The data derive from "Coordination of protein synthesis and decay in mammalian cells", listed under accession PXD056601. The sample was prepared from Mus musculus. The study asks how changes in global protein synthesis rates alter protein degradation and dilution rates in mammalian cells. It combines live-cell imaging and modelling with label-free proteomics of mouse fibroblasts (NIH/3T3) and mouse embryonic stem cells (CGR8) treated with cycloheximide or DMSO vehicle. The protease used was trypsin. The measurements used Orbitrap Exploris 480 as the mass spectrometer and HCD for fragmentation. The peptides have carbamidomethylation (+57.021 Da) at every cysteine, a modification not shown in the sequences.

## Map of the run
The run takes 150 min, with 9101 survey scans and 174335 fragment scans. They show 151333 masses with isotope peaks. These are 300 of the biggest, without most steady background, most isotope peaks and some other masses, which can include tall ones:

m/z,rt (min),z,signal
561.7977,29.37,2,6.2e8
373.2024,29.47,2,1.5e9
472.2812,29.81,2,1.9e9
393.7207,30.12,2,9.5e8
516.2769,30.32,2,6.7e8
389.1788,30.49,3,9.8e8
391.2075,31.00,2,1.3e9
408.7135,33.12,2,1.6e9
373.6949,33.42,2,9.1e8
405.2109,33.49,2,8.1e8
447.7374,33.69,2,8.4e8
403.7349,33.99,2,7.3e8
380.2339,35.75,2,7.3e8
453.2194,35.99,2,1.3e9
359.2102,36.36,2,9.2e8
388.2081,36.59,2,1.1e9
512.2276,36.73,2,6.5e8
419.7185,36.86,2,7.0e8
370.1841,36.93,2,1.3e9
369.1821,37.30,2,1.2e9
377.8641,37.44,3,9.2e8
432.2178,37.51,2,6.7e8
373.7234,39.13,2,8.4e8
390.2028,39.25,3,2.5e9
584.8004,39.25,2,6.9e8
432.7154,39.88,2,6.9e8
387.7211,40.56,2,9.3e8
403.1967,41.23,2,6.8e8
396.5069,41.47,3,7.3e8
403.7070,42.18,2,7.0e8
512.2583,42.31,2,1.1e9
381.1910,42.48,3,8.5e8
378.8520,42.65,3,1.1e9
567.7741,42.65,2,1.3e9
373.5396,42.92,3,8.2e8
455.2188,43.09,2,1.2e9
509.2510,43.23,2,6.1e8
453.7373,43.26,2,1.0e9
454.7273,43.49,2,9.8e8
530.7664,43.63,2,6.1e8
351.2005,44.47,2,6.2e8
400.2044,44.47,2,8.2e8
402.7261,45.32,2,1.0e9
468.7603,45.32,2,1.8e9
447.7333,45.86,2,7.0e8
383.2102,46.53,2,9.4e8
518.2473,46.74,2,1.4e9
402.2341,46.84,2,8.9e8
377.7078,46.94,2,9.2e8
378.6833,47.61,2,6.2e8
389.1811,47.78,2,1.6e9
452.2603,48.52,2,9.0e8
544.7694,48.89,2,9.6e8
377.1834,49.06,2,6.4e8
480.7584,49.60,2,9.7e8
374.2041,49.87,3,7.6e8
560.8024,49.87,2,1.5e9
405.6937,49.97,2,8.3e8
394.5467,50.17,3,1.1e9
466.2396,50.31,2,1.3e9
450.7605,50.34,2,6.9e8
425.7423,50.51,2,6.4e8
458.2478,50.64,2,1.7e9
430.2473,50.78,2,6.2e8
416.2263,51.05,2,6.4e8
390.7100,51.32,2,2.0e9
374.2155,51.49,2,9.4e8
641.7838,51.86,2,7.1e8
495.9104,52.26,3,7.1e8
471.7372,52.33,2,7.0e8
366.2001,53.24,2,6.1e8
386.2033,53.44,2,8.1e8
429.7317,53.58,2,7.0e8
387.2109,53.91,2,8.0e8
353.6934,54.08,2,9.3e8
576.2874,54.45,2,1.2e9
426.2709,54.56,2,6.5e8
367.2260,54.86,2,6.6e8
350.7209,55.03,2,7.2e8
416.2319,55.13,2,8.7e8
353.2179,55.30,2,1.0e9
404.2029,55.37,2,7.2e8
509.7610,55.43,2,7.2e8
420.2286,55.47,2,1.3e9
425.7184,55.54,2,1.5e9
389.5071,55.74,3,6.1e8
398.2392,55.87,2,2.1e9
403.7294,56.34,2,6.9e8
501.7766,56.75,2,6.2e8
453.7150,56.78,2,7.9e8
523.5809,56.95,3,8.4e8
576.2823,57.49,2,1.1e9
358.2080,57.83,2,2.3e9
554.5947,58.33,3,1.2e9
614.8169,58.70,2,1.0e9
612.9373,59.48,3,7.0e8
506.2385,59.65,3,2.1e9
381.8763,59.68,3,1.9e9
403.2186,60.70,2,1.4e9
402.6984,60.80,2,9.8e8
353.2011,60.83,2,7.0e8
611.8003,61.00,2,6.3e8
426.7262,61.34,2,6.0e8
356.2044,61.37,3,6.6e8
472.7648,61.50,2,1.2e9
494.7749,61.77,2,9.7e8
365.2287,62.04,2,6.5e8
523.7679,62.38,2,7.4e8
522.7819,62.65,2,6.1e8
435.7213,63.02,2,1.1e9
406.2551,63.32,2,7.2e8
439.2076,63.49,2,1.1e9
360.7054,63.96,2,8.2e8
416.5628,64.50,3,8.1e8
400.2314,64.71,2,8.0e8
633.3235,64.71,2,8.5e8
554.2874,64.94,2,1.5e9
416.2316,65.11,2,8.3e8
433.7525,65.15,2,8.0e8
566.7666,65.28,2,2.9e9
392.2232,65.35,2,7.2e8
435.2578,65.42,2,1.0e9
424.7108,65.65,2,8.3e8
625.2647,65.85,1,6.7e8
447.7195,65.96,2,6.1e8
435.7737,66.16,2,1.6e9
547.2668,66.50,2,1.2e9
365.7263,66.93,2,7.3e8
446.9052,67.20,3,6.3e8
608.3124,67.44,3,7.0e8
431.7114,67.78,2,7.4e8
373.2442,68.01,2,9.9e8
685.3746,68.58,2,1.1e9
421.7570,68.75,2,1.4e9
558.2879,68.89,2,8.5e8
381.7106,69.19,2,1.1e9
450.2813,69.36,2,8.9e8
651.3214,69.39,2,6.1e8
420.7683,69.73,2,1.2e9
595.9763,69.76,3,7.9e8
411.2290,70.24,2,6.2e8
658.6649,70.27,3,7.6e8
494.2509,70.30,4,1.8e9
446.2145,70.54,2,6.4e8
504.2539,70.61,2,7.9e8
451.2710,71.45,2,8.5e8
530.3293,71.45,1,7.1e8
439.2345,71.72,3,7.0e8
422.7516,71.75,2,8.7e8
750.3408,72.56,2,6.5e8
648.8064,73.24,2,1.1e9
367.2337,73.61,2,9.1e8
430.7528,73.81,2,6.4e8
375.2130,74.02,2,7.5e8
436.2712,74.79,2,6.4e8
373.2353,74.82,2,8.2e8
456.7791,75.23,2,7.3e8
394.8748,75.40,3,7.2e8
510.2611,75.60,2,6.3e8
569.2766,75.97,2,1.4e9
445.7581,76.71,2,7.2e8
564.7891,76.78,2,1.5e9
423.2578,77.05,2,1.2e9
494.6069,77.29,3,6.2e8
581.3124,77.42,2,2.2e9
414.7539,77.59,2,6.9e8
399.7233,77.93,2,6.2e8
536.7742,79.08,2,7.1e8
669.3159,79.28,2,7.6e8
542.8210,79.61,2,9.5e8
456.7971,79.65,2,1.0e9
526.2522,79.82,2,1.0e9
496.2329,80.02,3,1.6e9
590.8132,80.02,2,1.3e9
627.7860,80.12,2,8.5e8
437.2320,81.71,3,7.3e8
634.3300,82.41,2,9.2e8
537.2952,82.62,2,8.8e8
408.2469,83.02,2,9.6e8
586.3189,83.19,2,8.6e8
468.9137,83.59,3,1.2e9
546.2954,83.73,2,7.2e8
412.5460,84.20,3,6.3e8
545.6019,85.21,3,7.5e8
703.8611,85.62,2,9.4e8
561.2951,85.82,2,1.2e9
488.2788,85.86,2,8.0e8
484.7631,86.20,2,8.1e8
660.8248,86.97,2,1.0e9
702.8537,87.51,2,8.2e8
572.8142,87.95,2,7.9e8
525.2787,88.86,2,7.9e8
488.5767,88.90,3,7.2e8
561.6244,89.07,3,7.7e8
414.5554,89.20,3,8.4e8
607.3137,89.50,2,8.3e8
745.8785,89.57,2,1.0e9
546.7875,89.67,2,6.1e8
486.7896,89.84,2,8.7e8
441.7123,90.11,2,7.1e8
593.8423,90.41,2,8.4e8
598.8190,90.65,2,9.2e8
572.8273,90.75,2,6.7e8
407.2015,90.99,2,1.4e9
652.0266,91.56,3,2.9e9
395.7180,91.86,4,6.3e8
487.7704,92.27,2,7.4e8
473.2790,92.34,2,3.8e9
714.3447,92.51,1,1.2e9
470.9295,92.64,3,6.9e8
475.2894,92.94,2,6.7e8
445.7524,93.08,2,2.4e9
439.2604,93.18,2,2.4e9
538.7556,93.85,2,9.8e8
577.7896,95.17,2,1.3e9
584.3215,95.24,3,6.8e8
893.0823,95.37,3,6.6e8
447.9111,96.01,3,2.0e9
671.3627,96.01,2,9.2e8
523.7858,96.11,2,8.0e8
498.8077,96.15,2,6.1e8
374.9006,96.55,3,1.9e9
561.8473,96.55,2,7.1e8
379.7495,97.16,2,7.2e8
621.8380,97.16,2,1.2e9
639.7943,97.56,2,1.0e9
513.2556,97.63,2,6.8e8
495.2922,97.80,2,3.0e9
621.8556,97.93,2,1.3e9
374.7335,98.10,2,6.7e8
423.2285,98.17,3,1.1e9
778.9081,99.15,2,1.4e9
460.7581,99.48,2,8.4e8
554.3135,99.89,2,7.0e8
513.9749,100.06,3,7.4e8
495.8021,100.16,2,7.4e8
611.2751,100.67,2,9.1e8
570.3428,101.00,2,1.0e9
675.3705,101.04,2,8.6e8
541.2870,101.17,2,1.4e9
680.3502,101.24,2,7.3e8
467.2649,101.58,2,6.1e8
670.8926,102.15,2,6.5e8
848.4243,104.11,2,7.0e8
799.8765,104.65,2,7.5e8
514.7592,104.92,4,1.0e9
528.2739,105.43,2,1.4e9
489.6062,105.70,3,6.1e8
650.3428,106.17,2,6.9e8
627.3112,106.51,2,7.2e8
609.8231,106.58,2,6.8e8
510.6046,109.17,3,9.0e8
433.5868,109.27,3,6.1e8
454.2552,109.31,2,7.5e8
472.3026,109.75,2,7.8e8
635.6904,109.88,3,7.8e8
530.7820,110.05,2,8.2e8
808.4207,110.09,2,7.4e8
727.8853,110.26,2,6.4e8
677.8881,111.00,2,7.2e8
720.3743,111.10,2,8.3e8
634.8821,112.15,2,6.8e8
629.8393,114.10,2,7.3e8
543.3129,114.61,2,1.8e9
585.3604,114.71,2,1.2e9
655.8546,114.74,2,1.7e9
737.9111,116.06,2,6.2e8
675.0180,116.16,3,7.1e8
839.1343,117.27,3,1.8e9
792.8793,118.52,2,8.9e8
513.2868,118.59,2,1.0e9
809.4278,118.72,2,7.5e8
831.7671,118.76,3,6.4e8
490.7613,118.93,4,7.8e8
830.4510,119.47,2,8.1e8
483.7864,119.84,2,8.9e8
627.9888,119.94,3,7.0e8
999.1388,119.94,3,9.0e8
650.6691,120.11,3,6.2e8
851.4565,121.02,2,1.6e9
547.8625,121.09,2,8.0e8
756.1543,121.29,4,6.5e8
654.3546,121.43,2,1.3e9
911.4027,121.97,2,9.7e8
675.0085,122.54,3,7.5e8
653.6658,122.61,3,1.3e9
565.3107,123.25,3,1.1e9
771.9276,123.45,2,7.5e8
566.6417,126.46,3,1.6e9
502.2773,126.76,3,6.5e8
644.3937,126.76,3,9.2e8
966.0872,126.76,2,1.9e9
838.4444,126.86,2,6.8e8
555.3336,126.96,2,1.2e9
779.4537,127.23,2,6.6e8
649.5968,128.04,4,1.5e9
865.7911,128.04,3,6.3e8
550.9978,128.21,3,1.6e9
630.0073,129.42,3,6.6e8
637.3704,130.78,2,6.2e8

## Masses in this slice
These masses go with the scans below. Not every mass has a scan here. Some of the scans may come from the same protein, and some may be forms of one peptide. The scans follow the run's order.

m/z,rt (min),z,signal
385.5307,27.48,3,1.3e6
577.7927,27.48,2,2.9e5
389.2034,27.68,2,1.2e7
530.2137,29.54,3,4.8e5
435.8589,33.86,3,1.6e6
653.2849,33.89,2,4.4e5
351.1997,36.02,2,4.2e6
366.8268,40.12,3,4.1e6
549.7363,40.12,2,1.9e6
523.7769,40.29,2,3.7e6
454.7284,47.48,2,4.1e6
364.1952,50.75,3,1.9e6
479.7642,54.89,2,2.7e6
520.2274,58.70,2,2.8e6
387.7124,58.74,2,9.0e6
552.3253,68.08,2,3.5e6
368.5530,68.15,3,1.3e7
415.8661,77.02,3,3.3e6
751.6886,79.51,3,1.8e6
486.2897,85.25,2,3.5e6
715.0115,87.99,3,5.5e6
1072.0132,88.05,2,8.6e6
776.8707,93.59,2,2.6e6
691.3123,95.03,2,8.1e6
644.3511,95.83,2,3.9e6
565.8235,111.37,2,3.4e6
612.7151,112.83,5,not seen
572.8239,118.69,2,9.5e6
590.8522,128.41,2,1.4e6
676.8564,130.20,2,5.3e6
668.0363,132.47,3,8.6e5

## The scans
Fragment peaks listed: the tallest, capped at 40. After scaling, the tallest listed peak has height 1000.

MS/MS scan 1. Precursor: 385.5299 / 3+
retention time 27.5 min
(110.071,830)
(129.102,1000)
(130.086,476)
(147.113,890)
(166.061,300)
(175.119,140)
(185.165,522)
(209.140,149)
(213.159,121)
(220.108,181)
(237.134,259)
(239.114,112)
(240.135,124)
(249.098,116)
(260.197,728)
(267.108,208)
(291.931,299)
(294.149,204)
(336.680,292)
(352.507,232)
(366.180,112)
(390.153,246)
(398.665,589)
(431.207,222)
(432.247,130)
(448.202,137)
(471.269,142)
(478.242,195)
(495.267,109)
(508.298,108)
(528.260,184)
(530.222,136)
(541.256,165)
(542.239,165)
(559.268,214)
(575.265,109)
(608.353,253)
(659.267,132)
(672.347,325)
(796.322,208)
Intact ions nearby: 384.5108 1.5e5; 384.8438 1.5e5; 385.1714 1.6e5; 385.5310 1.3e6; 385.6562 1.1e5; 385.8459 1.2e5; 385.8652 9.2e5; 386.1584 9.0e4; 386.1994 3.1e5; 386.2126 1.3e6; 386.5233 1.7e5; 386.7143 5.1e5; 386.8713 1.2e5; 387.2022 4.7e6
Marked peaks:
147.113 y1 +K
260.197 y2 +I
432.247 y4 +GD
528.260 y9++
352.507 y9+++
237.134 b2 +VH
366.180 b3 +E
448.202 b8++
129.102 y1-H2O
130.086 y1-NH3
209.140 a2
110.071 imm H
Match: VHEKDNGDIK
How sure: 0.99
From: Signal peptidase complex catalytic subunit SEC11C (Sec11c, Q9D8V7)

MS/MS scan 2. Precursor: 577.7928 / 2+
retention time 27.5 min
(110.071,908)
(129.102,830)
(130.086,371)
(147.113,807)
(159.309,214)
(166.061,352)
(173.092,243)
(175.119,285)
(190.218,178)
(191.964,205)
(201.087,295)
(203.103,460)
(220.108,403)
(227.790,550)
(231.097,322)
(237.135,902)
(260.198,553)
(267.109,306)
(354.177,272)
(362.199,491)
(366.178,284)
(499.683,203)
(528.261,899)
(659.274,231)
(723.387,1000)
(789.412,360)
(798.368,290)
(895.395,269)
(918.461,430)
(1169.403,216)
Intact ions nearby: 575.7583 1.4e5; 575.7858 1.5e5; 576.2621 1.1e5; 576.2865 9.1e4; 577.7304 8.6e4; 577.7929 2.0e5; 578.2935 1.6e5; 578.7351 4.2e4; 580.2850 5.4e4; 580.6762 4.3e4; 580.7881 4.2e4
The same neutral mass as scan 1, in a different charge state and at about the same time. The peaks in common include that scan's b2, b3, y1, y2 and y9++.
Marked peaks:
147.113 y1 +K
260.198 y2 +I
789.412 y7
918.461 y8 +E
528.261 y9++ +H
237.135 b2 +VH
366.178 b3 +E
895.395 b8
129.102 y1-H2O
130.086 y1-NH3
267.109 int. HE
110.071 imm H
Match: VHEKDNGDIK
How sure: 0.99
From: Signal peptidase complex catalytic subunit SEC11C (Sec11c, Q9D8V7)

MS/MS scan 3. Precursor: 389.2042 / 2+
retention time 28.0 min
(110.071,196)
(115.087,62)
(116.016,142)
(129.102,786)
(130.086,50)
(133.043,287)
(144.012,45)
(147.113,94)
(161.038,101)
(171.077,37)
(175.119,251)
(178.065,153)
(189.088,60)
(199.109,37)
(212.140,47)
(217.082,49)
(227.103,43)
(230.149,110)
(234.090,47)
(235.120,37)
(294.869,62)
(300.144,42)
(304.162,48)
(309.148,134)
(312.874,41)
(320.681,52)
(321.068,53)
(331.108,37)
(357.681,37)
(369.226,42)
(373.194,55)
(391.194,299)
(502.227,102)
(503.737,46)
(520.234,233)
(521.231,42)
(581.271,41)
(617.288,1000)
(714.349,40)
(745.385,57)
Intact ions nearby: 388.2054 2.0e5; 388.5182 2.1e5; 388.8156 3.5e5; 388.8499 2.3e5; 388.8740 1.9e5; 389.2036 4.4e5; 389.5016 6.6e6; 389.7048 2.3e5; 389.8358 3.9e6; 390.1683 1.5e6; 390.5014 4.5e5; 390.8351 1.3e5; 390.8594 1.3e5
Marked peaks: none made
Match: unassigned

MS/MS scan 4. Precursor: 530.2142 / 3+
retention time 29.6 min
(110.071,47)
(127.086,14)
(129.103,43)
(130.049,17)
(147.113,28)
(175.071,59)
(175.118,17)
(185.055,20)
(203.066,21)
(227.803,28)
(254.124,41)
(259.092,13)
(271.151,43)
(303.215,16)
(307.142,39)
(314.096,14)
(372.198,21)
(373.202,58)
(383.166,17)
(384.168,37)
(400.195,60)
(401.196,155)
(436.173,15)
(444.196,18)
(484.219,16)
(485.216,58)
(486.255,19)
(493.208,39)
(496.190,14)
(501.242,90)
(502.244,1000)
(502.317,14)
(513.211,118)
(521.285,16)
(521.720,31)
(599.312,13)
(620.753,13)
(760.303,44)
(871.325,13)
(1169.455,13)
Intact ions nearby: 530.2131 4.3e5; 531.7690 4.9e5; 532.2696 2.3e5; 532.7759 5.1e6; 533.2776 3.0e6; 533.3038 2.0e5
Marked peaks:
147.113 y1 +K
307.142 y2 +C
444.196 y3 +H
760.303 y6 +NDS
493.208 y8++ +PQ
521.720 y9++ +G
203.066 b2 +DS
129.103 y1-H2O
871.325 y7-NH3
436.173 y7-NH3++
513.211 y9-NH3++
620.753 y11-NH3++
185.055 b2-H2O
314.096 b3-H2O
175.071 a2
110.071 imm H
Match: DSETNGPQNDSHCK
How sure: 0.99
From: Nucleolar protein 8 (Nol8, Q3UHX0)

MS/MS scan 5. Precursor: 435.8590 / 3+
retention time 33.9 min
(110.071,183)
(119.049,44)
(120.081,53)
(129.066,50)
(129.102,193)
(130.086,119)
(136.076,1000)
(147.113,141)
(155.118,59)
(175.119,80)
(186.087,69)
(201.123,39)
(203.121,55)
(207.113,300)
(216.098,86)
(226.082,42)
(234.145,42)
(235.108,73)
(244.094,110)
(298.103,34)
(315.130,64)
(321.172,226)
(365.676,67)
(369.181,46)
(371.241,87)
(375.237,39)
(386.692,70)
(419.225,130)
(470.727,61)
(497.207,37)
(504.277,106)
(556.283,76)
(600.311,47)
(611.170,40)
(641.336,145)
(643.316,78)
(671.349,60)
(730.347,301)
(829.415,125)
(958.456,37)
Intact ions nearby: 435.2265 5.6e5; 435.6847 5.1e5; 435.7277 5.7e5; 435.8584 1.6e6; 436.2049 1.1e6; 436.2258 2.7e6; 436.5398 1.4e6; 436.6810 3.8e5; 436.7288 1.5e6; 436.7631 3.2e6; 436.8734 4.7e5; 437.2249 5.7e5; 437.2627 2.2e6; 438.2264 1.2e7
Marked peaks:
147.113 y1 +K
129.102 y1-H2O
130.086 y1-NH3
110.071 imm H
120.081 imm F
Match: QCTFENQNHK
How sure: 0.60
Not ruled out: something unlisted 0.40
From: Nucleolar protein 8 (Nol8, Q3UHX0), if the peptide is right

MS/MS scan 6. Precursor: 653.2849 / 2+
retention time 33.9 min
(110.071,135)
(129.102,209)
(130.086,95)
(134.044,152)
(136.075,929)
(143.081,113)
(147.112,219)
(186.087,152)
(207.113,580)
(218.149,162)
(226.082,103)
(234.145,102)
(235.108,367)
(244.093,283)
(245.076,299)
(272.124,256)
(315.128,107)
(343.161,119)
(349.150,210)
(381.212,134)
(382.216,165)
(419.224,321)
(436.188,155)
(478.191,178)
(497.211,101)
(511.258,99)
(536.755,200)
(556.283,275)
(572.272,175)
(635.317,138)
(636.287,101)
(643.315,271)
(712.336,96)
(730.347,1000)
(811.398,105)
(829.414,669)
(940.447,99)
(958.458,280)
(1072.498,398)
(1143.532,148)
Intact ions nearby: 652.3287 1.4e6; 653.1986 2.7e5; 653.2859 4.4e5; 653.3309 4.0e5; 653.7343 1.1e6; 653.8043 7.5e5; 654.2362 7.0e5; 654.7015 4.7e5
Marked peaks:
147.112 y1 +K
129.102 y1-H2O
130.086 y1-NH3
110.071 imm H
Match: QCTFENQNHK
How sure: 0.60
Not ruled out: QGYPEGYYNSK 0.15; something unlisted 0.25
Another sequence also explains some of the peaks.
From: Nucleolar protein 8 (Nol8, Q3UHX0), if the peptide is right
Another precursor seems to contribute: YANEVSSHGGASK, 2+, precursor 653.80. Ions: y2 234.145, b2 235.108, b3 349.150, y5 419.224, b4 478.191, y6 556.283, y7 643.315, y8 730.347, y9 829.414, y10 958.458, y11 1072.498, y12 1143.532

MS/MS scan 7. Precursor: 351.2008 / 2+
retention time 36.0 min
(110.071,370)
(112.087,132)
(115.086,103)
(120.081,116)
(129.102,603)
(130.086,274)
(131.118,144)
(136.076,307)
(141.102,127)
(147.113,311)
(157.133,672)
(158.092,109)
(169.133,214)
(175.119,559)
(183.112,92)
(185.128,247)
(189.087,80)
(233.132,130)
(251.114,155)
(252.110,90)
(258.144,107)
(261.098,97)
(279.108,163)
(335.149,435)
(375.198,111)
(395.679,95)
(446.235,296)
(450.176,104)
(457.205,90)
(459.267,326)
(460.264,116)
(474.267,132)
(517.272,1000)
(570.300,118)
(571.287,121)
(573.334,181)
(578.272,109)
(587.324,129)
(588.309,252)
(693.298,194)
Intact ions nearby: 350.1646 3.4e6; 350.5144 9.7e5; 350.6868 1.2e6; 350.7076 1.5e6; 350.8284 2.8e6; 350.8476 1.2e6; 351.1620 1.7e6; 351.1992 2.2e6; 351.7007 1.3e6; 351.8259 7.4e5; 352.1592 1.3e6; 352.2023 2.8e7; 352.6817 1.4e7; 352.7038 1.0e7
Marked peaks:
175.119 y1 +R
375.198 y3 +AE
446.235 y4 +A
517.272 y5 +A
185.128 b2 +AL
158.092 y1-NH3
157.133 a2
112.087 imm R-NH3
Match: ALAAAER
How sure: 0.90
Not ruled out: LAAAAER 0.05
The peaks leave doubt about the order of one residue pair.
From: Ubiquitin-like modifier-activating enzyme ATG7 (Atg7, Q9D906)

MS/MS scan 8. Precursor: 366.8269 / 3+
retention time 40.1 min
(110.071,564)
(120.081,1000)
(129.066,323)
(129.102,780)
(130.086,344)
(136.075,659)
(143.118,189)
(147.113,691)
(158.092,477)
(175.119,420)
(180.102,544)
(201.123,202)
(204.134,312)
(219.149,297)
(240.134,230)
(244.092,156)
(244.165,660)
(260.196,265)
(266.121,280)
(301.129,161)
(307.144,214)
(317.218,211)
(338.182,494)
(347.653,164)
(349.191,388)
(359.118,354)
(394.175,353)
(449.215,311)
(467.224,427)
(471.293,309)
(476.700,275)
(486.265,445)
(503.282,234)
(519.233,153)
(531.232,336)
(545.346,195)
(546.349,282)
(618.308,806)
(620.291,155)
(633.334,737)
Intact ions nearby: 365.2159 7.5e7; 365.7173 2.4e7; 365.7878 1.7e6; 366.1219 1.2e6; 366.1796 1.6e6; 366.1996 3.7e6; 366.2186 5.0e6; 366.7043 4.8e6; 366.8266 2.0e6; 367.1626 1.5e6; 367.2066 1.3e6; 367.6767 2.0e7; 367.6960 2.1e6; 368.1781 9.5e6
Marked peaks:
147.113 y1 +K
307.144 y2 +C
394.175 y3 +S
531.232 y4 +H
266.121 y4++
347.653 y5++ +Y
129.102 y1-H2O
130.086 y1-NH3
476.700 y7-NH3++
110.071 imm H
120.081 imm F
136.075 imm Y
Match: EQFYHSCK
How sure: 0.99
From: CDK5 regulatory subunit-associated protein 3 (Cdk5rap3, Q99LM2)

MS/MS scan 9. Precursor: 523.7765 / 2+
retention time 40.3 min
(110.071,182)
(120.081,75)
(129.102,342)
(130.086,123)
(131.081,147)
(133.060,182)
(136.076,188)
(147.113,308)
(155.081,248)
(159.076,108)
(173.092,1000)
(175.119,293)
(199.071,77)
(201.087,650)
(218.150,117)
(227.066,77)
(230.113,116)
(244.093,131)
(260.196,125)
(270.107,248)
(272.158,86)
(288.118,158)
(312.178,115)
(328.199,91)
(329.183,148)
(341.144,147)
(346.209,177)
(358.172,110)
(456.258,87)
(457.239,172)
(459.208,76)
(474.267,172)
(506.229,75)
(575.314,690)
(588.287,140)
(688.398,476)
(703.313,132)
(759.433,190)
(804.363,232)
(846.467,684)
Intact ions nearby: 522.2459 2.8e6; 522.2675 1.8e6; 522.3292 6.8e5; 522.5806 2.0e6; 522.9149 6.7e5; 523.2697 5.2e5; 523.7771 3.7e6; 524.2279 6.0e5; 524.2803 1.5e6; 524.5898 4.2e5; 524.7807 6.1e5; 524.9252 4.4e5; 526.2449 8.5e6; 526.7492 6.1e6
Marked peaks:
147.113 y1 +K
218.150 y2 +A
346.209 y3 +Q
474.267 y4 +Q
575.314 y5 +T
688.398 y6 +L
759.433 y7 +A
846.467 y8 +S
201.087 b2 +AE
288.118 b3 +S
129.102 y1-H2O
130.086 y1-NH3
328.199 y3-H2O
329.183 y3-NH3
456.258 y4-H2O
457.239 y4-NH3
270.107 b3-H2O
341.144 b4-H2O
173.092 a2
131.081 int. SA-CO
159.076 int. SA
230.113 int. TQ
272.158 int. SAL
358.172 int. TQQ
Match: AESALTQQAK
How sure: 0.99
From: Kinesin-like protein KIF2C (Kif2c, Q922S8)

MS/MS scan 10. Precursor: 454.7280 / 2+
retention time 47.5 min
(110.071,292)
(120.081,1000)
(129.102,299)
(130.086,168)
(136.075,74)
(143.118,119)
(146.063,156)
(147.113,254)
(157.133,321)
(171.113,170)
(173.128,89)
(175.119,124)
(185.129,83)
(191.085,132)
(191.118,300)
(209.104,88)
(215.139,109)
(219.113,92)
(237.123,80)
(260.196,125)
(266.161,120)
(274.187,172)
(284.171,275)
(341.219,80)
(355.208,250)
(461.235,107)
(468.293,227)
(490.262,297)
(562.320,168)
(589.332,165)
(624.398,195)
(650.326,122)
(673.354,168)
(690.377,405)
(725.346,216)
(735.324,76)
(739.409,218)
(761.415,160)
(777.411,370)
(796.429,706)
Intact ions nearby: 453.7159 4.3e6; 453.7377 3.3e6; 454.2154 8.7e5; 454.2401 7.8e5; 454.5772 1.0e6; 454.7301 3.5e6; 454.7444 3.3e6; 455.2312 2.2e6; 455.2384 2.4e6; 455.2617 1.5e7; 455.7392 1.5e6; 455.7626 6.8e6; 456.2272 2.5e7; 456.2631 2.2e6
Marked peaks:
175.119 y1 +R
274.187 y2 +V
490.262 y4 +SE
589.332 y5 +V
690.377 y6 +T
777.411 y7 +S
237.123 y4-NH3++
673.354 y6-NH3
191.085 a2
Match: MSTVSEVR
How sure: 0.99
From: Kinesin-like protein KIF2C (Kif2c, Q922S8)
Another precursor seems to contribute: LGDGVIAHK, 2+, precursor 455.26. Ions: y1 147.113, b2 171.113, y2 284.171, y3 355.208, y4 468.293, y7 739.409, y8 796.429

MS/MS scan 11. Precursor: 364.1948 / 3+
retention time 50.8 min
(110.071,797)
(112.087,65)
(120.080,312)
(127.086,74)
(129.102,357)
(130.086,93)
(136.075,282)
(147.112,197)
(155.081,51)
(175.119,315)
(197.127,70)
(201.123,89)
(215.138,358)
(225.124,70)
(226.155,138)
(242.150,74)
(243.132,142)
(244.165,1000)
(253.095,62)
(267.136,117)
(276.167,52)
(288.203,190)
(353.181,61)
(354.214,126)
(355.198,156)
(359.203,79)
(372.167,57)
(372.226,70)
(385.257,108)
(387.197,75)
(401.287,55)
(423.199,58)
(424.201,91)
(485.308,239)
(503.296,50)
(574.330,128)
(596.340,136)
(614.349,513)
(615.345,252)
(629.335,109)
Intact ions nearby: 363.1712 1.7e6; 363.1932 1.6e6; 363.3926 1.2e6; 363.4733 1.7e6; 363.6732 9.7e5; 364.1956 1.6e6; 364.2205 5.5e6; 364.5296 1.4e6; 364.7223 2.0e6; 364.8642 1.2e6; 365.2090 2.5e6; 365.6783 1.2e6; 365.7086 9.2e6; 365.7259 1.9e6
Marked peaks:
147.112 y1 +K
244.165 y2 +P
372.226 y3 +Q
485.308 y4 +L
215.138 b2 +IT
129.102 y1-H2O
130.086 y1-NH3
226.155 y2-H2O
354.214 y3-H2O
355.198 y3-NH3
197.127 b2-H2O
Match: ITQDM[Oxidation]LQPK with an M+1 precursor
How sure: 0.85
Not ruled out: something unlisted 0.15

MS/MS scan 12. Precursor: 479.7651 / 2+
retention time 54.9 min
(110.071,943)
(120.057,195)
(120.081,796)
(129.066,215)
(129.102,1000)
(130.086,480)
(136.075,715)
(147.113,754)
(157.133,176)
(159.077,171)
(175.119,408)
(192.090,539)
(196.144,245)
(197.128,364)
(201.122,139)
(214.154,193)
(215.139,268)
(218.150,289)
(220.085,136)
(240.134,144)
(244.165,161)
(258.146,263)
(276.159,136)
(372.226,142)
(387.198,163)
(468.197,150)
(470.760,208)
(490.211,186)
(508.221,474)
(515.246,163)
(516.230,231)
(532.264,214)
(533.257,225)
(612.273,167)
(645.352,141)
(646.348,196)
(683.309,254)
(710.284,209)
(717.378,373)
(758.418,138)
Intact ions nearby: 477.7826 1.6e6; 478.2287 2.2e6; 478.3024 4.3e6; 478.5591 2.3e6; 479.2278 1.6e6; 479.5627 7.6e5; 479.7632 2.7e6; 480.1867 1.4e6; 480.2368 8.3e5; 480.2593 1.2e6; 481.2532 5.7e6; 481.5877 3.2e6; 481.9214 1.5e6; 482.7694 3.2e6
Marked peaks:
147.113 y1 +K
276.159 y2 +E
533.257 y4 +QE
717.378 y6 +AL
129.102 y1-H2O
130.086 y1-NH3
258.146 y2-H2O
515.246 y4-H2O
516.230 y4-NH3
214.154 a2
470.760 p-H2O++
Match: QLALQEEK
How sure: 0.99
From: AP1AR (Ap1ar, E9PYF7)

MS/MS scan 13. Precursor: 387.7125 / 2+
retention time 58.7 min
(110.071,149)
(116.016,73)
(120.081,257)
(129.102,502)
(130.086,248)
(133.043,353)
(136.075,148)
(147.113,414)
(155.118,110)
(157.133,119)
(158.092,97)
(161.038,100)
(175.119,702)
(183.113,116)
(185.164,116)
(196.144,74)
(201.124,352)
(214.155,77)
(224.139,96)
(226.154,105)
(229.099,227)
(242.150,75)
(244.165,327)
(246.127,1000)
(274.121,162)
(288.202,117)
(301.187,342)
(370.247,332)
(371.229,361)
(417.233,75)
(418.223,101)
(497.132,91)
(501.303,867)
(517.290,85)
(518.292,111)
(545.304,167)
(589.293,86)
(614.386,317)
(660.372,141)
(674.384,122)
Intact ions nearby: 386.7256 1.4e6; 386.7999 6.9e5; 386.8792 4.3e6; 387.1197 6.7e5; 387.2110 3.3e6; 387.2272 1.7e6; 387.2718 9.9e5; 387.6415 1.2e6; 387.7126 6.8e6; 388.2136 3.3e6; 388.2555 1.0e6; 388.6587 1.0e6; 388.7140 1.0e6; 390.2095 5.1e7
Marked peaks:
147.113 y1 +K
244.165 y2 +P
301.187 y3 +G
501.303 y5 +LS
614.386 y6 +L
274.121 b2 +CL
129.102 y1-H2O
130.086 y1-NH3
226.154 y2-H2O
242.150 y5-H2O++
133.043 a1
246.127 a2
183.113 int. LS-H2O
201.124 int. LS
371.229 int. LLSG
Match: CLLSGPK
How sure: 0.99
From: GPI-anchor transamidase component PIGS (Pigs, Q6PD26)

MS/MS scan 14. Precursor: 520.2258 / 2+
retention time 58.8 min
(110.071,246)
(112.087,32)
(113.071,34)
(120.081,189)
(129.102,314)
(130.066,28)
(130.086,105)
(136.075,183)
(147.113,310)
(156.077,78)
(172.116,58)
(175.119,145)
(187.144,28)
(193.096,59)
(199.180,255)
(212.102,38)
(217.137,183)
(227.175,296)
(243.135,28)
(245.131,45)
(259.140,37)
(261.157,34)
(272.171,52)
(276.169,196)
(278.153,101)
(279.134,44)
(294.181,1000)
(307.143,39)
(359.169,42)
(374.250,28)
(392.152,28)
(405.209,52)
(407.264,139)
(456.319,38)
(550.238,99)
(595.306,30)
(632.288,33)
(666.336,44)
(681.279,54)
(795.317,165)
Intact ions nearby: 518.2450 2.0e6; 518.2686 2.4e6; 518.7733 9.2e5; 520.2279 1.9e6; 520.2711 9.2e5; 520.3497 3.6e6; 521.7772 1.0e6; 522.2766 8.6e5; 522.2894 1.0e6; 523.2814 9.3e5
Marked peaks:
175.119 y1 +R
550.238 y5
681.279 y6 +M
795.317 y7 +N
245.131 b2 +MI
359.169 b3 +N
217.137 a2
112.087 imm R-NH3
Match: MINMGSACR
How sure: 0.90
From: Kinesin-like protein KIF2C (Kif2c, Q922S8)

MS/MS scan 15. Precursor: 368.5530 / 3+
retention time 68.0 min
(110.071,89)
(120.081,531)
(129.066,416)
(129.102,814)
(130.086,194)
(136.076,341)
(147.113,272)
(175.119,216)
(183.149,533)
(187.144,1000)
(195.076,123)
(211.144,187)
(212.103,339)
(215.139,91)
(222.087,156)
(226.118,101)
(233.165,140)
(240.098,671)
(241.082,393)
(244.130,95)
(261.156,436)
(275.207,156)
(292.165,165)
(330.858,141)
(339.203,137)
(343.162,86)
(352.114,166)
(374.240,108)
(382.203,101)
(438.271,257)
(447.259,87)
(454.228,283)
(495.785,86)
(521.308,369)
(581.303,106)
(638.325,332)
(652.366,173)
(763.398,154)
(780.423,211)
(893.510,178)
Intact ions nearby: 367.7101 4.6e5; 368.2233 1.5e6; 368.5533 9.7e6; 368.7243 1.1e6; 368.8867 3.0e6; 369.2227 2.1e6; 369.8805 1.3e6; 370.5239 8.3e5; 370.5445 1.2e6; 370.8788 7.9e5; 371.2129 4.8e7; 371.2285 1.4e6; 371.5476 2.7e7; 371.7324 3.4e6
Marked peaks:
147.113 y1 +K
261.156 y2 +N
374.240 y3 +L
521.308 y4 +F
129.102 y1-H2O
130.086 y1-NH3
244.130 y2-NH3
215.139 a2
120.081 imm F
Match: ELNILFLNK
How sure: 0.98
From: Cell adhesion molecule 2 (Cadm2, Q8BLQ9)

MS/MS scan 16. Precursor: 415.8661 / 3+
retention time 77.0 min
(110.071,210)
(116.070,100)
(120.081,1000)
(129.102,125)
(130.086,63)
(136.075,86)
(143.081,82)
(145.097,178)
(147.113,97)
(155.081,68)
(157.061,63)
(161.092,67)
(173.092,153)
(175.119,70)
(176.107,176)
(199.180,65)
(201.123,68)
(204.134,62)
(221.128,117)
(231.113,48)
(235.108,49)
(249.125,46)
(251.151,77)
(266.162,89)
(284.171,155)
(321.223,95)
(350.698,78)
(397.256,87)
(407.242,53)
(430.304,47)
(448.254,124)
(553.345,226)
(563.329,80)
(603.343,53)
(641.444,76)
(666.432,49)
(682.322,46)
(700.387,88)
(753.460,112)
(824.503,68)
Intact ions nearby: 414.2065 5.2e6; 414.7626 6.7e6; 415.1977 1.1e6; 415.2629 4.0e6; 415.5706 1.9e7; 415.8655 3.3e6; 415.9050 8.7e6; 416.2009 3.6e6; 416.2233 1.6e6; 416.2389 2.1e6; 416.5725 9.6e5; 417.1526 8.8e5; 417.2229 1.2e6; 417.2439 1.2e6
Marked peaks:
175.119 y1 +R
563.329 y4 +LQF
700.387 y5 +H
350.698 y5++
407.242 y6++ +I
110.071 imm H
120.081 imm F
Match: SDDDIHLQFR
How sure: 0.90
From: Protein N-terminal glutamine amidohydrolase (Ntaq1, Q80WB5)
Another precursor seems to contribute: FTATASLGVIHK, 3+, precursor 415.57. Ions: y1 147.113, b2 249.125, y2 284.171, y3 397.256, y5 553.345, y6 666.432, y7 753.460, y8 824.503

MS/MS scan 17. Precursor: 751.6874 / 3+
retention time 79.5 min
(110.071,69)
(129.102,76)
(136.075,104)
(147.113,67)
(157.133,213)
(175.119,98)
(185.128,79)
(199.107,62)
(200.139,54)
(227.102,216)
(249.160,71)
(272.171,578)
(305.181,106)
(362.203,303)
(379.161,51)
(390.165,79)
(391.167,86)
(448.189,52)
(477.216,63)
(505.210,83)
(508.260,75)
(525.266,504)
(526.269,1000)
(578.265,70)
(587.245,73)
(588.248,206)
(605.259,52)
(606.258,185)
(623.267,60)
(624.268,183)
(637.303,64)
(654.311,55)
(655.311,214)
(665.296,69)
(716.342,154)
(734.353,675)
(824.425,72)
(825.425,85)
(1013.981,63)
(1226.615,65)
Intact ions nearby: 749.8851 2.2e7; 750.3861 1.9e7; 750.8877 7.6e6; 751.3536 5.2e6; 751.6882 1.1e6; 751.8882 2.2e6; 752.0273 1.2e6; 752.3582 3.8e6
Marked peaks:
175.119 y1 +R
272.171 y2 +P
185.128 b2 +AL
157.133 a2
110.071 imm H
Match: ALGDIDAQHMQGVQETATDPR
How sure: 0.60
Not ruled out: something unlisted 0.40
From: Isoform 3 of Hyccin (Hycc1, Q6P9N1-3) (or a close relative), if the peptide is right

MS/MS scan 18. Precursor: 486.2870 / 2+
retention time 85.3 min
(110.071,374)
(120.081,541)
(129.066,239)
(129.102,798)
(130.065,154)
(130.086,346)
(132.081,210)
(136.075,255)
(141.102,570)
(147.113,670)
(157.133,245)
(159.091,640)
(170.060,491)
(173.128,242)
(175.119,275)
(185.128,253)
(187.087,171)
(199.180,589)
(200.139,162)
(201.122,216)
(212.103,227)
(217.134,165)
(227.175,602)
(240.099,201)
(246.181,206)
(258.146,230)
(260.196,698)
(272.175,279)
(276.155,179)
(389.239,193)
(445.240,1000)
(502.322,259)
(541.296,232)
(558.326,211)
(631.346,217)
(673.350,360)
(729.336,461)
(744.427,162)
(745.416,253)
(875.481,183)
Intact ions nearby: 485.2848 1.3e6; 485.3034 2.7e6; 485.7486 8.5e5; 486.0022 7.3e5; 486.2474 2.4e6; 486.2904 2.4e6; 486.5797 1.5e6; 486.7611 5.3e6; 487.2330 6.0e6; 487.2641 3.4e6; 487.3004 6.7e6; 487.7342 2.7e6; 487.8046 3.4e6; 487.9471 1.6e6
Marked peaks:
147.113 y1 +K
185.128 b2 +LA
129.102 y1-H2O
130.086 y1-NH3
258.146 y2-NH3
157.133 a2
159.091 imm W
Match: LAALAAWQK
How sure: 0.60
Not ruled out: LALRAGNEK 0.15; something unlisted 0.25
Another sequence also explains some of the peaks.
From: Nucleolar protein 8 (Nol8, Q3UHX0), if the peptide is right

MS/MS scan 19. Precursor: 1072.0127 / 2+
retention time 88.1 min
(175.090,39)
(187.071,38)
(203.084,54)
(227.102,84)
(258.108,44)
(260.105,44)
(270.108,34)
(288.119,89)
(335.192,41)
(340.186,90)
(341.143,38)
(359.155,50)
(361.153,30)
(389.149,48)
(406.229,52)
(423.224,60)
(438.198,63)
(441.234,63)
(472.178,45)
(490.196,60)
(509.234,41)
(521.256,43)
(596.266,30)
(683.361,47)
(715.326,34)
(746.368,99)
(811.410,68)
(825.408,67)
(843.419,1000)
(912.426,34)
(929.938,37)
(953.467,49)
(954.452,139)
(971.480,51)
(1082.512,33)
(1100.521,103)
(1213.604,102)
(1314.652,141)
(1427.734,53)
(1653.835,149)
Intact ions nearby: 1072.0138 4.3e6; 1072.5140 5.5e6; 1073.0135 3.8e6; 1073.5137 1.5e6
Marked peaks:
335.192 y3 +STK
406.229 y4 +A
521.256 y5 +D
746.368 y7 +PQ
843.419 y8 +P
971.480 y9 +Q
1100.521 y10 +E
1213.604 y11 +L
1314.652 y12 +T
1427.734 y13 +L
1653.835 y15 +PE
203.084 b2 +MA
260.105 b3 +G
389.149 b4 +E
490.196 b5 +T
825.408 y8-H2O
953.467 y9-H2O
954.452 y9-NH3
1082.512 y10-H2O
175.090 a2
361.153 a4
187.071 int. GE
227.102 int. PE
258.108 int. EQ
270.108 int. GET-H2O
288.119 int. GET
340.186 int. PEL
341.143 int. PQD
359.155 int. AGET
438.198 int. PPQD
441.234 int. TPEL
509.234 int. PPQDA
596.266 int. PPQDAS
683.361 int. PELTLE
Match: MAGETPELTLEQPPQDASTK
How sure: 0.99
From: Apoptosis regulator BAX (Bax, Q07813)

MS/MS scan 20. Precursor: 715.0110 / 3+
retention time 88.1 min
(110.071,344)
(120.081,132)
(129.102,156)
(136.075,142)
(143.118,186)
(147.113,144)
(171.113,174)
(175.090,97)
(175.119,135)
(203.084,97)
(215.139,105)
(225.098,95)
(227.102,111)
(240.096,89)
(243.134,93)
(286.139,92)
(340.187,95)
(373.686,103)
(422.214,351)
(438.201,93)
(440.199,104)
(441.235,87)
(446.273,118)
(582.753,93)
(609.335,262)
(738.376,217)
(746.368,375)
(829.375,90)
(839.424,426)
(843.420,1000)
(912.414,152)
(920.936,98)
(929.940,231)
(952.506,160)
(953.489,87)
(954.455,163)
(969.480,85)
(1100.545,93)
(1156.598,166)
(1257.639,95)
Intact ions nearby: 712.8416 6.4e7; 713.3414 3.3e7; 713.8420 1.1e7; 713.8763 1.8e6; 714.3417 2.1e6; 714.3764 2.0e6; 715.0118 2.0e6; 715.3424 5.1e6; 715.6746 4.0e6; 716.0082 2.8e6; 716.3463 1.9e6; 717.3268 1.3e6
The same neutral mass as scan 19, in a different charge state and at about the same time. Shared peaks include that scan's b2, y7 and y8.
Marked peaks:
147.113 y1 +K
746.368 y7
373.686 y7++
843.420 y8 +P
422.214 y8++
203.084 b2 +MA
829.375 b8
129.102 y1-H2O
954.455 y9-NH3
912.414 b9-H2O
175.090 a2
340.187 int. PEL
438.201 int. PPQD
441.235 int. TPEL
Match: MAGETPELTLEQPPQDASTK
How sure: 0.90
From: Apoptosis regulator BAX (Bax, Q07813)
Another precursor seems to contribute: VADPDHDHTGFLTEYVATR, 3+, precursor 715.34. Ions: b2 171.113, y1 175.119, b3 286.139, y4 446.273, y5 609.335, y6 738.376, y7 839.424, y8 952.506, y10 1156.598, y11 1257.639

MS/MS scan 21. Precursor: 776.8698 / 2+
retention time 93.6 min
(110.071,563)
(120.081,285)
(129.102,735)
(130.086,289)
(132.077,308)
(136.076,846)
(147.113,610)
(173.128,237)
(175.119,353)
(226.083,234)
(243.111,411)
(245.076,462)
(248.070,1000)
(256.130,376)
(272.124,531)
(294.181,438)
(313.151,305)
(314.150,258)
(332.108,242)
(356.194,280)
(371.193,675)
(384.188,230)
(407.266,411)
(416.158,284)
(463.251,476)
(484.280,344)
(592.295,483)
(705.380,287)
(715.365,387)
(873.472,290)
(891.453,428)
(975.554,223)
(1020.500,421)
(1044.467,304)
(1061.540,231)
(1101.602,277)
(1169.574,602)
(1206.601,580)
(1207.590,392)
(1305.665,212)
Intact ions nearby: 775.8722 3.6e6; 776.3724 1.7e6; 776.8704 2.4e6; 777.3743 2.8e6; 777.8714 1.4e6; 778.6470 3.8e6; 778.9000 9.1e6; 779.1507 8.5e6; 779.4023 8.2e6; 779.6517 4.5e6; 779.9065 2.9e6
Marked peaks:
147.113 y1 +K
463.251 y5
592.295 y6 +E
705.380 y7 +I
891.453 y8 +W
1020.500 y9 +E
1206.601 y11 +SV
1305.665 y12 +V
248.070 b2 +SC
129.102 y1-H2O
130.086 y1-NH3
416.158 b4-H2O
Match: SCVSVEWIEGGTTK
How sure: 0.99
From: Kinesin-like protein KIF2C (Kif2c, Q922S8)

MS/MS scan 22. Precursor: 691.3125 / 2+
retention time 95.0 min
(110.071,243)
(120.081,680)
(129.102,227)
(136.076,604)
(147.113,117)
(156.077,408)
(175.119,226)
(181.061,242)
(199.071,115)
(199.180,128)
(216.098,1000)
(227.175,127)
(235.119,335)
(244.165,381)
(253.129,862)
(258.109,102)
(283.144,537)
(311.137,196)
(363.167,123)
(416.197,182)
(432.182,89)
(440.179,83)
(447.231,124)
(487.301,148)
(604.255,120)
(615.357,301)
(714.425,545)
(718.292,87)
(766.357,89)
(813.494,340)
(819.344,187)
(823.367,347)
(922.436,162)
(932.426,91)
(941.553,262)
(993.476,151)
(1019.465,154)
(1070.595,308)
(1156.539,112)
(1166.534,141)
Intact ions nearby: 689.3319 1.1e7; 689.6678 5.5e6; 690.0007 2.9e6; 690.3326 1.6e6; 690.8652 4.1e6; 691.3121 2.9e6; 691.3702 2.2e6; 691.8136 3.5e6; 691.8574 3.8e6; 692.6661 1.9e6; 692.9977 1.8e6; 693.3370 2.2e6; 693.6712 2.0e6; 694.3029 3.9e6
Marked peaks: none made
Match: no reliable match
Several fragments fit a peptide of similar m/z: FYEQVVQAIQR, 2+, precursor 690.87. Ions: y1 175.119, b2 311.137, b3 440.179, y4 487.301, y5 615.357, y6 714.425, y7 813.494, y8 941.553, y9 1070.595

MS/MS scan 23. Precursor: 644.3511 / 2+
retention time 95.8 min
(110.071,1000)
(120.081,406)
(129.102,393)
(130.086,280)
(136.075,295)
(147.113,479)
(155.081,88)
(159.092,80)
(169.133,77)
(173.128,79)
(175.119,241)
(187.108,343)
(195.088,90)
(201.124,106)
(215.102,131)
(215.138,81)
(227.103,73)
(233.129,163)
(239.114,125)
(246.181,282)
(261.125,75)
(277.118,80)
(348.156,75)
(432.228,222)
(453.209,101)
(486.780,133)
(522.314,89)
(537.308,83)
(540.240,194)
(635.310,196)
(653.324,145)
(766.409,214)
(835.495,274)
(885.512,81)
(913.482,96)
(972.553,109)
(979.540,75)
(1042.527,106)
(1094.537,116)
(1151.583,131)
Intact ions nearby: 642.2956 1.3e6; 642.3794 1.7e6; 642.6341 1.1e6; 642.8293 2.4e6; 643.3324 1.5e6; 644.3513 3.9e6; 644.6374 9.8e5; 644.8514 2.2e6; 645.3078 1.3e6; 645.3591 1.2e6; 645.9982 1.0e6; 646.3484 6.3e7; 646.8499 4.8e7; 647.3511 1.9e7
Marked peaks:
147.113 y1 +K
246.181 y2 +V
835.495 y7
972.553 y8 +H
486.780 y8++
537.308 y9++ +T
215.102 b2 +DV
453.209 b4 +TH
540.240 b5 +S
653.324 b6 +I
766.409 b7 +I
913.482 b8 +F
1042.527 b9 +E
129.102 y1-H2O
130.086 y1-NH3
635.310 b6-H2O
187.108 a2
173.128 int. VT-CO
201.124 int. VT
239.114 int. TH
277.118 int. FE
110.071 imm H
120.081 imm F
Match: DVTHSIIFEVK
How sure: 0.99
From: Ubiquitin-like modifier-activating enzyme ATG7 (Atg7, Q9D906)

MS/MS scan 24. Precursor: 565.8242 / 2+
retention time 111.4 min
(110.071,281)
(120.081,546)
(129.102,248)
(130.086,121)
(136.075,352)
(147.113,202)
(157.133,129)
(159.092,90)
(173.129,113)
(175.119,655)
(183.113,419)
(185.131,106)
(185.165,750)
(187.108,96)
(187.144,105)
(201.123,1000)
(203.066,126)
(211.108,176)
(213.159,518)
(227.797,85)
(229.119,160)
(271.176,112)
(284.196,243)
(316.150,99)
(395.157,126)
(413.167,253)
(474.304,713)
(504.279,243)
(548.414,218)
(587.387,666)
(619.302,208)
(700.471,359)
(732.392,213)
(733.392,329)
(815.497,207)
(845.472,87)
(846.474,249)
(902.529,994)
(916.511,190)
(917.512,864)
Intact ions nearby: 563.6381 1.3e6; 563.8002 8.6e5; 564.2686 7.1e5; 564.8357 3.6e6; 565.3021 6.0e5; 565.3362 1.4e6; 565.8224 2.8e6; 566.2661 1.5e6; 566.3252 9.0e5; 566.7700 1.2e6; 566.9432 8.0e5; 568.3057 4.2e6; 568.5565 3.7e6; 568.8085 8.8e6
Marked peaks:
175.119 y1 +R
474.304 y4 +SVL
587.387 y5 +I
700.471 y6 +L
815.497 y7 +D
902.529 y8 +S
229.119 b2 +Q[Deamidated]V
316.150 b3 +S
271.176 y2-NH3
211.108 b2-H2O
413.167 b4-H2O
201.123 a2
185.165 int. VL-CO
187.108 int. VS
203.066 int. SD
213.159 int. VL
Match: Q[Deamidated]VSDLISVLR
How sure: 0.98
From: Probable ATP-dependent RNA helicase DDX5 (Ddx5, Q61656)

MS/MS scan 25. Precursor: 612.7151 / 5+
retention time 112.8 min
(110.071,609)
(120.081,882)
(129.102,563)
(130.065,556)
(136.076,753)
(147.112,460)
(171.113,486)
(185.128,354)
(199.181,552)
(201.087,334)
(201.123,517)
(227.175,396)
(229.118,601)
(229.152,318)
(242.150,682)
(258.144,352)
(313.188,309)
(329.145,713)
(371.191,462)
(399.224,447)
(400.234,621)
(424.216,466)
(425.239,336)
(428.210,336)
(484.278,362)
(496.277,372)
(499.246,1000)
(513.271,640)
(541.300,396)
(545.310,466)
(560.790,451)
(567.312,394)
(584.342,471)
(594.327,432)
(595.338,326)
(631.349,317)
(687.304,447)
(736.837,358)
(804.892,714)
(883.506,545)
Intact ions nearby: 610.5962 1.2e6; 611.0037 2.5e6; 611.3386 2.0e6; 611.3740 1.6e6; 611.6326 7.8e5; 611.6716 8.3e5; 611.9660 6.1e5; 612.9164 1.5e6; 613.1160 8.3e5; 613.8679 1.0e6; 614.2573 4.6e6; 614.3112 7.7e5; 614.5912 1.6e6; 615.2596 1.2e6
Marked peaks:
147.112 y1 +K
687.304 y11++
736.837 y12++ +V
171.113 b2 +IG
242.150 b3 +A
484.278 b5 +LE
560.790 b11++
129.102 y1-H2O
258.144 y2-H2O
371.191 int. GALE
110.071 imm H
Match: IGALELSANHNILQIVDVCHDVEKDEK
How sure: 0.90
From: Probable ATP-dependent RNA helicase DDX5 (Ddx5, Q61656)

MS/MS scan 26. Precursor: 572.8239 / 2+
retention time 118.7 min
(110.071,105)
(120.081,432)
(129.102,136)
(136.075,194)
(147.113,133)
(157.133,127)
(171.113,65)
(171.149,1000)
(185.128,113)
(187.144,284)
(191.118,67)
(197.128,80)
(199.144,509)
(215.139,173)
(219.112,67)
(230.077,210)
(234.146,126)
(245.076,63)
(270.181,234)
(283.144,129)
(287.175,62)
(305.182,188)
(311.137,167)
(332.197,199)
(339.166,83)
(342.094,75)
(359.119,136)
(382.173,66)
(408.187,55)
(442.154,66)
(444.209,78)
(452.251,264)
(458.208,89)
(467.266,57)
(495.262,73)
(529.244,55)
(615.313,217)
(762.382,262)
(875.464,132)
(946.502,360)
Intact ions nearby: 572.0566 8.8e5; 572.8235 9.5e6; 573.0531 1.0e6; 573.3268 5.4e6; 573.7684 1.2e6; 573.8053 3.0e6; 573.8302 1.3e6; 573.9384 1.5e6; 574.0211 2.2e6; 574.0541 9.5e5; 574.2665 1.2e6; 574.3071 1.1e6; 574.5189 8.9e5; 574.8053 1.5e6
Marked peaks:
147.113 y1 +K
234.146 y2 +S
305.182 y3 +A
452.251 y4 +F
615.313 y5 +Y
762.382 y6 +F
875.464 y7 +L
946.502 y8 +A
199.144 b2 +VV
270.181 b3 +A
129.102 y1-H2O
287.175 y3-H2O
171.149 a2
157.133 int. AL-CO
171.113 int. VA
185.128 int. AL
191.118 int. FA-CO
219.112 int. FA
283.144 int. FY-CO
311.137 int. FY
332.197 int. ALF
382.173 int. YFA
458.208 int. FYF
495.262 int. ALFY
529.244 int. FYFA
120.081 imm F
136.075 imm Y
Match: VVALFYFASK
How sure: 0.99
From: Apoptosis regulator BAX (Bax, Q07813)

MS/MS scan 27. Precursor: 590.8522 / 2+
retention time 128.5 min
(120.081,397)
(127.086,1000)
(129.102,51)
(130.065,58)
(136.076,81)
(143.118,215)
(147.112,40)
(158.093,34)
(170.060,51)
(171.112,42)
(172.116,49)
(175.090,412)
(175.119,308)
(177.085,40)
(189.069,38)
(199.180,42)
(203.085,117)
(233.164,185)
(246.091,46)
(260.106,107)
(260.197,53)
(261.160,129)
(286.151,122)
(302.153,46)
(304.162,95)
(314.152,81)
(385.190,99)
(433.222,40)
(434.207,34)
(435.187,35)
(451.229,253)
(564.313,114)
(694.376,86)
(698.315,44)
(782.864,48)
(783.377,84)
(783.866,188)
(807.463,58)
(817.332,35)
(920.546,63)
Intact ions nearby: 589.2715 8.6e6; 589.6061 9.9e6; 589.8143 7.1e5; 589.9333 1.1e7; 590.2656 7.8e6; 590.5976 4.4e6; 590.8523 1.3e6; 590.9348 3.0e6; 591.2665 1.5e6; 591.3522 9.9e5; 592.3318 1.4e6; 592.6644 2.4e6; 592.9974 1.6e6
Marked peaks:
147.112 y1 +K
260.197 y2 +L
694.376 y6
807.463 y7 +L
920.546 y8 +L
261.160 b2 +FL
129.102 y1-H2O
233.164 a2
435.187 int. TFAD
120.081 imm F
Match: FLLLTFADLK
How sure: 0.99
From: Ubiquitin-like modifier-activating enzyme ATG7 (Atg7, Q9D906)

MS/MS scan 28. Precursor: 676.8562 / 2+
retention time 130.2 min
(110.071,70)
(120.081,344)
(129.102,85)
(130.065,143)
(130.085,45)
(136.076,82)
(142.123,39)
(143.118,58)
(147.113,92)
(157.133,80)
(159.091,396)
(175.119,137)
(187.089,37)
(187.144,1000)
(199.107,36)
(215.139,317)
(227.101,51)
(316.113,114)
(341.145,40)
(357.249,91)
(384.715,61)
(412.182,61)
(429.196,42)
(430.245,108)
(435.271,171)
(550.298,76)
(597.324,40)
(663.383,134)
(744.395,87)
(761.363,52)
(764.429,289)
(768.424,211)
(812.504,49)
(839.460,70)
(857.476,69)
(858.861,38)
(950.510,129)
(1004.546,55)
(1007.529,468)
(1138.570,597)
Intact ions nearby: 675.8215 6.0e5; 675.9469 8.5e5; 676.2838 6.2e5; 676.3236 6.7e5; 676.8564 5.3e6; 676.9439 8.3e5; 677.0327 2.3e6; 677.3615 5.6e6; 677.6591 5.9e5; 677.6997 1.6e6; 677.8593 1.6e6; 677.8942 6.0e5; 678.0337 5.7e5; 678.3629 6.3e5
Marked peaks:
175.119 y1 +R
435.271 y3 +FL
550.298 y4 +D
663.383 y5 +L
764.429 y6 +T
950.510 y7 +W
1007.529 y8 +G
1138.570 y9 +M
215.139 b2 +TI
187.144 a2
120.081 imm F
159.091 imm W
Match: TIMGWTLDFLR
How sure: 0.99
From: Apoptosis regulator BAX (Bax, Q07813)

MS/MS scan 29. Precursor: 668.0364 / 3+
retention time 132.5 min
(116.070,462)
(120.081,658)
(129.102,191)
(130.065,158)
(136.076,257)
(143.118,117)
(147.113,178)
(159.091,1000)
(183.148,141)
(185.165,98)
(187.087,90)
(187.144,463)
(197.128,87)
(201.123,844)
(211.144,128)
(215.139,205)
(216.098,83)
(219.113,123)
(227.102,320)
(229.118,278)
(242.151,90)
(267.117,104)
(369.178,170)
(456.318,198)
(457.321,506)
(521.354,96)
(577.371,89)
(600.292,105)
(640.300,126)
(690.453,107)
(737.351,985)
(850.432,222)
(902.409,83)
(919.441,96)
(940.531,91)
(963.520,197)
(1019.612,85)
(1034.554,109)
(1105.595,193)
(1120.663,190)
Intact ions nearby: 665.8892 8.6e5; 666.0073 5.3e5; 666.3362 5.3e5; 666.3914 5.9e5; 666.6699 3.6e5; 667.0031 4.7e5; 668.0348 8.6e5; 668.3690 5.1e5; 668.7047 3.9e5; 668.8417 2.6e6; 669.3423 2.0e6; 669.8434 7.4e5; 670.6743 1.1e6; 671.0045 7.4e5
Marked peaks:
640.300 y5
737.351 y6 +P
369.178 y6++
850.432 y7 +L
963.520 y8 +L
1034.554 y9 +A
1105.595 y10 +A
229.118 b2 +DI
201.123 a2
242.151 int. AVA
Match: DIANTVLAVAALLPACRPH
How sure: 0.90
From: Telomerase protein component 1 (Tep1, P97499)

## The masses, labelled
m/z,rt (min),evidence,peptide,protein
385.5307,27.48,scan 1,VHEKDNGDIK,Sec11c
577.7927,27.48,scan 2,VHEKDNGDIK,Sec11c
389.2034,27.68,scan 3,unassigned,-
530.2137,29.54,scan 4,DSETNGPQNDSHCK,Nol8
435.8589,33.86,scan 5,QCTFENQNHK (uncertain),"Nol8, if the peptide is right"
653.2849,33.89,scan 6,QCTFENQNHK (uncertain),"Nol8, if the peptide is right"
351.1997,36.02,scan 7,ALAAAER,Atg7
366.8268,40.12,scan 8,EQFYHSCK,Cdk5rap3
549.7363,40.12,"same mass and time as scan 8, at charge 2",EQFYHSCK,Cdk5rap3
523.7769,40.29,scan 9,AESALTQQAK,Kif2c
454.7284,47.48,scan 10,MSTVSEVR,Kif2c
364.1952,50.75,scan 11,ITQDM[Oxidation]LQPK with an M+1 precursor,-
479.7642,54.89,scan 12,QLALQEEK,Ap1ar
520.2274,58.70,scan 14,MINMGSACR,Kif2c
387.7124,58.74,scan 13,CLLSGPK,Pigs
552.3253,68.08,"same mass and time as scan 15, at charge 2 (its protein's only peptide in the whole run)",ELNILFLNK,Cadm2 (rests on one peptide)
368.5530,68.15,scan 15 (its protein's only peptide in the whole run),ELNILFLNK,Cadm2 (rests on one peptide)
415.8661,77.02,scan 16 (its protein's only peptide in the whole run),SDDDIHLQFR,Ntaq1 (rests on one peptide)
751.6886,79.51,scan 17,ALGDIDAQHMQGVQETATDPR (uncertain),"Hycc1 (or a close relative), if the peptide is right"
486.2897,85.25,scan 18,LAALAAWQK (uncertain),"Nol8, if the peptide is right"
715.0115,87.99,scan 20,MAGETPELTLEQPPQDASTK,Bax
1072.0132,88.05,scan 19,MAGETPELTLEQPPQDASTK,Bax
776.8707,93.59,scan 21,SCVSVEWIEGGTTK,Kif2c
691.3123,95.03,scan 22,unassigned,-
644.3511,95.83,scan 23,DVTHSIIFEVK,Atg7
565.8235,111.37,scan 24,Q[Deamidated]VSDLISVLR,Ddx5
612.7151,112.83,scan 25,IGALELSANHNILQIVDVCHDVEKDEK,Ddx5
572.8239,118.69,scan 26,VVALFYFASK,Bax
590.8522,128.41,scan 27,FLLLTFADLK,Atg7
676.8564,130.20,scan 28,TIMGWTLDFLR,Bax
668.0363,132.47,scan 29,DIANTVLAVAALLPACRPH,Tep1

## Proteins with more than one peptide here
- Scans 7, 23 and 27: 3 peptides of Ubiquitin-like modifier-activating enzyme ATG7 (Atg7, Q9D906). These scans cover residues 127-136, 274-284 and 410-416 of its 698 residues.
- Scans 9, 10, 14 and 21: 4 peptides of Kinesin-like protein KIF2C (Kif2c, Q922S8). These scans cover residues 36-49, 111-118, 444-452 and 676-685 of its 721 residues.
- Scans 19, 20, 26 and 28: 3 peptides of Apoptosis regulator BAX (Bax, Q07813). These scans cover residues 38-57, 110-119 and 135-145 of its 192 residues.
- Scans 24 and 25: 2 peptides of Probable ATP-dependent RNA helicase DDX5 (Ddx5, Q61656). These scans cover residues 302-328 and 452-461 of its 614 residues.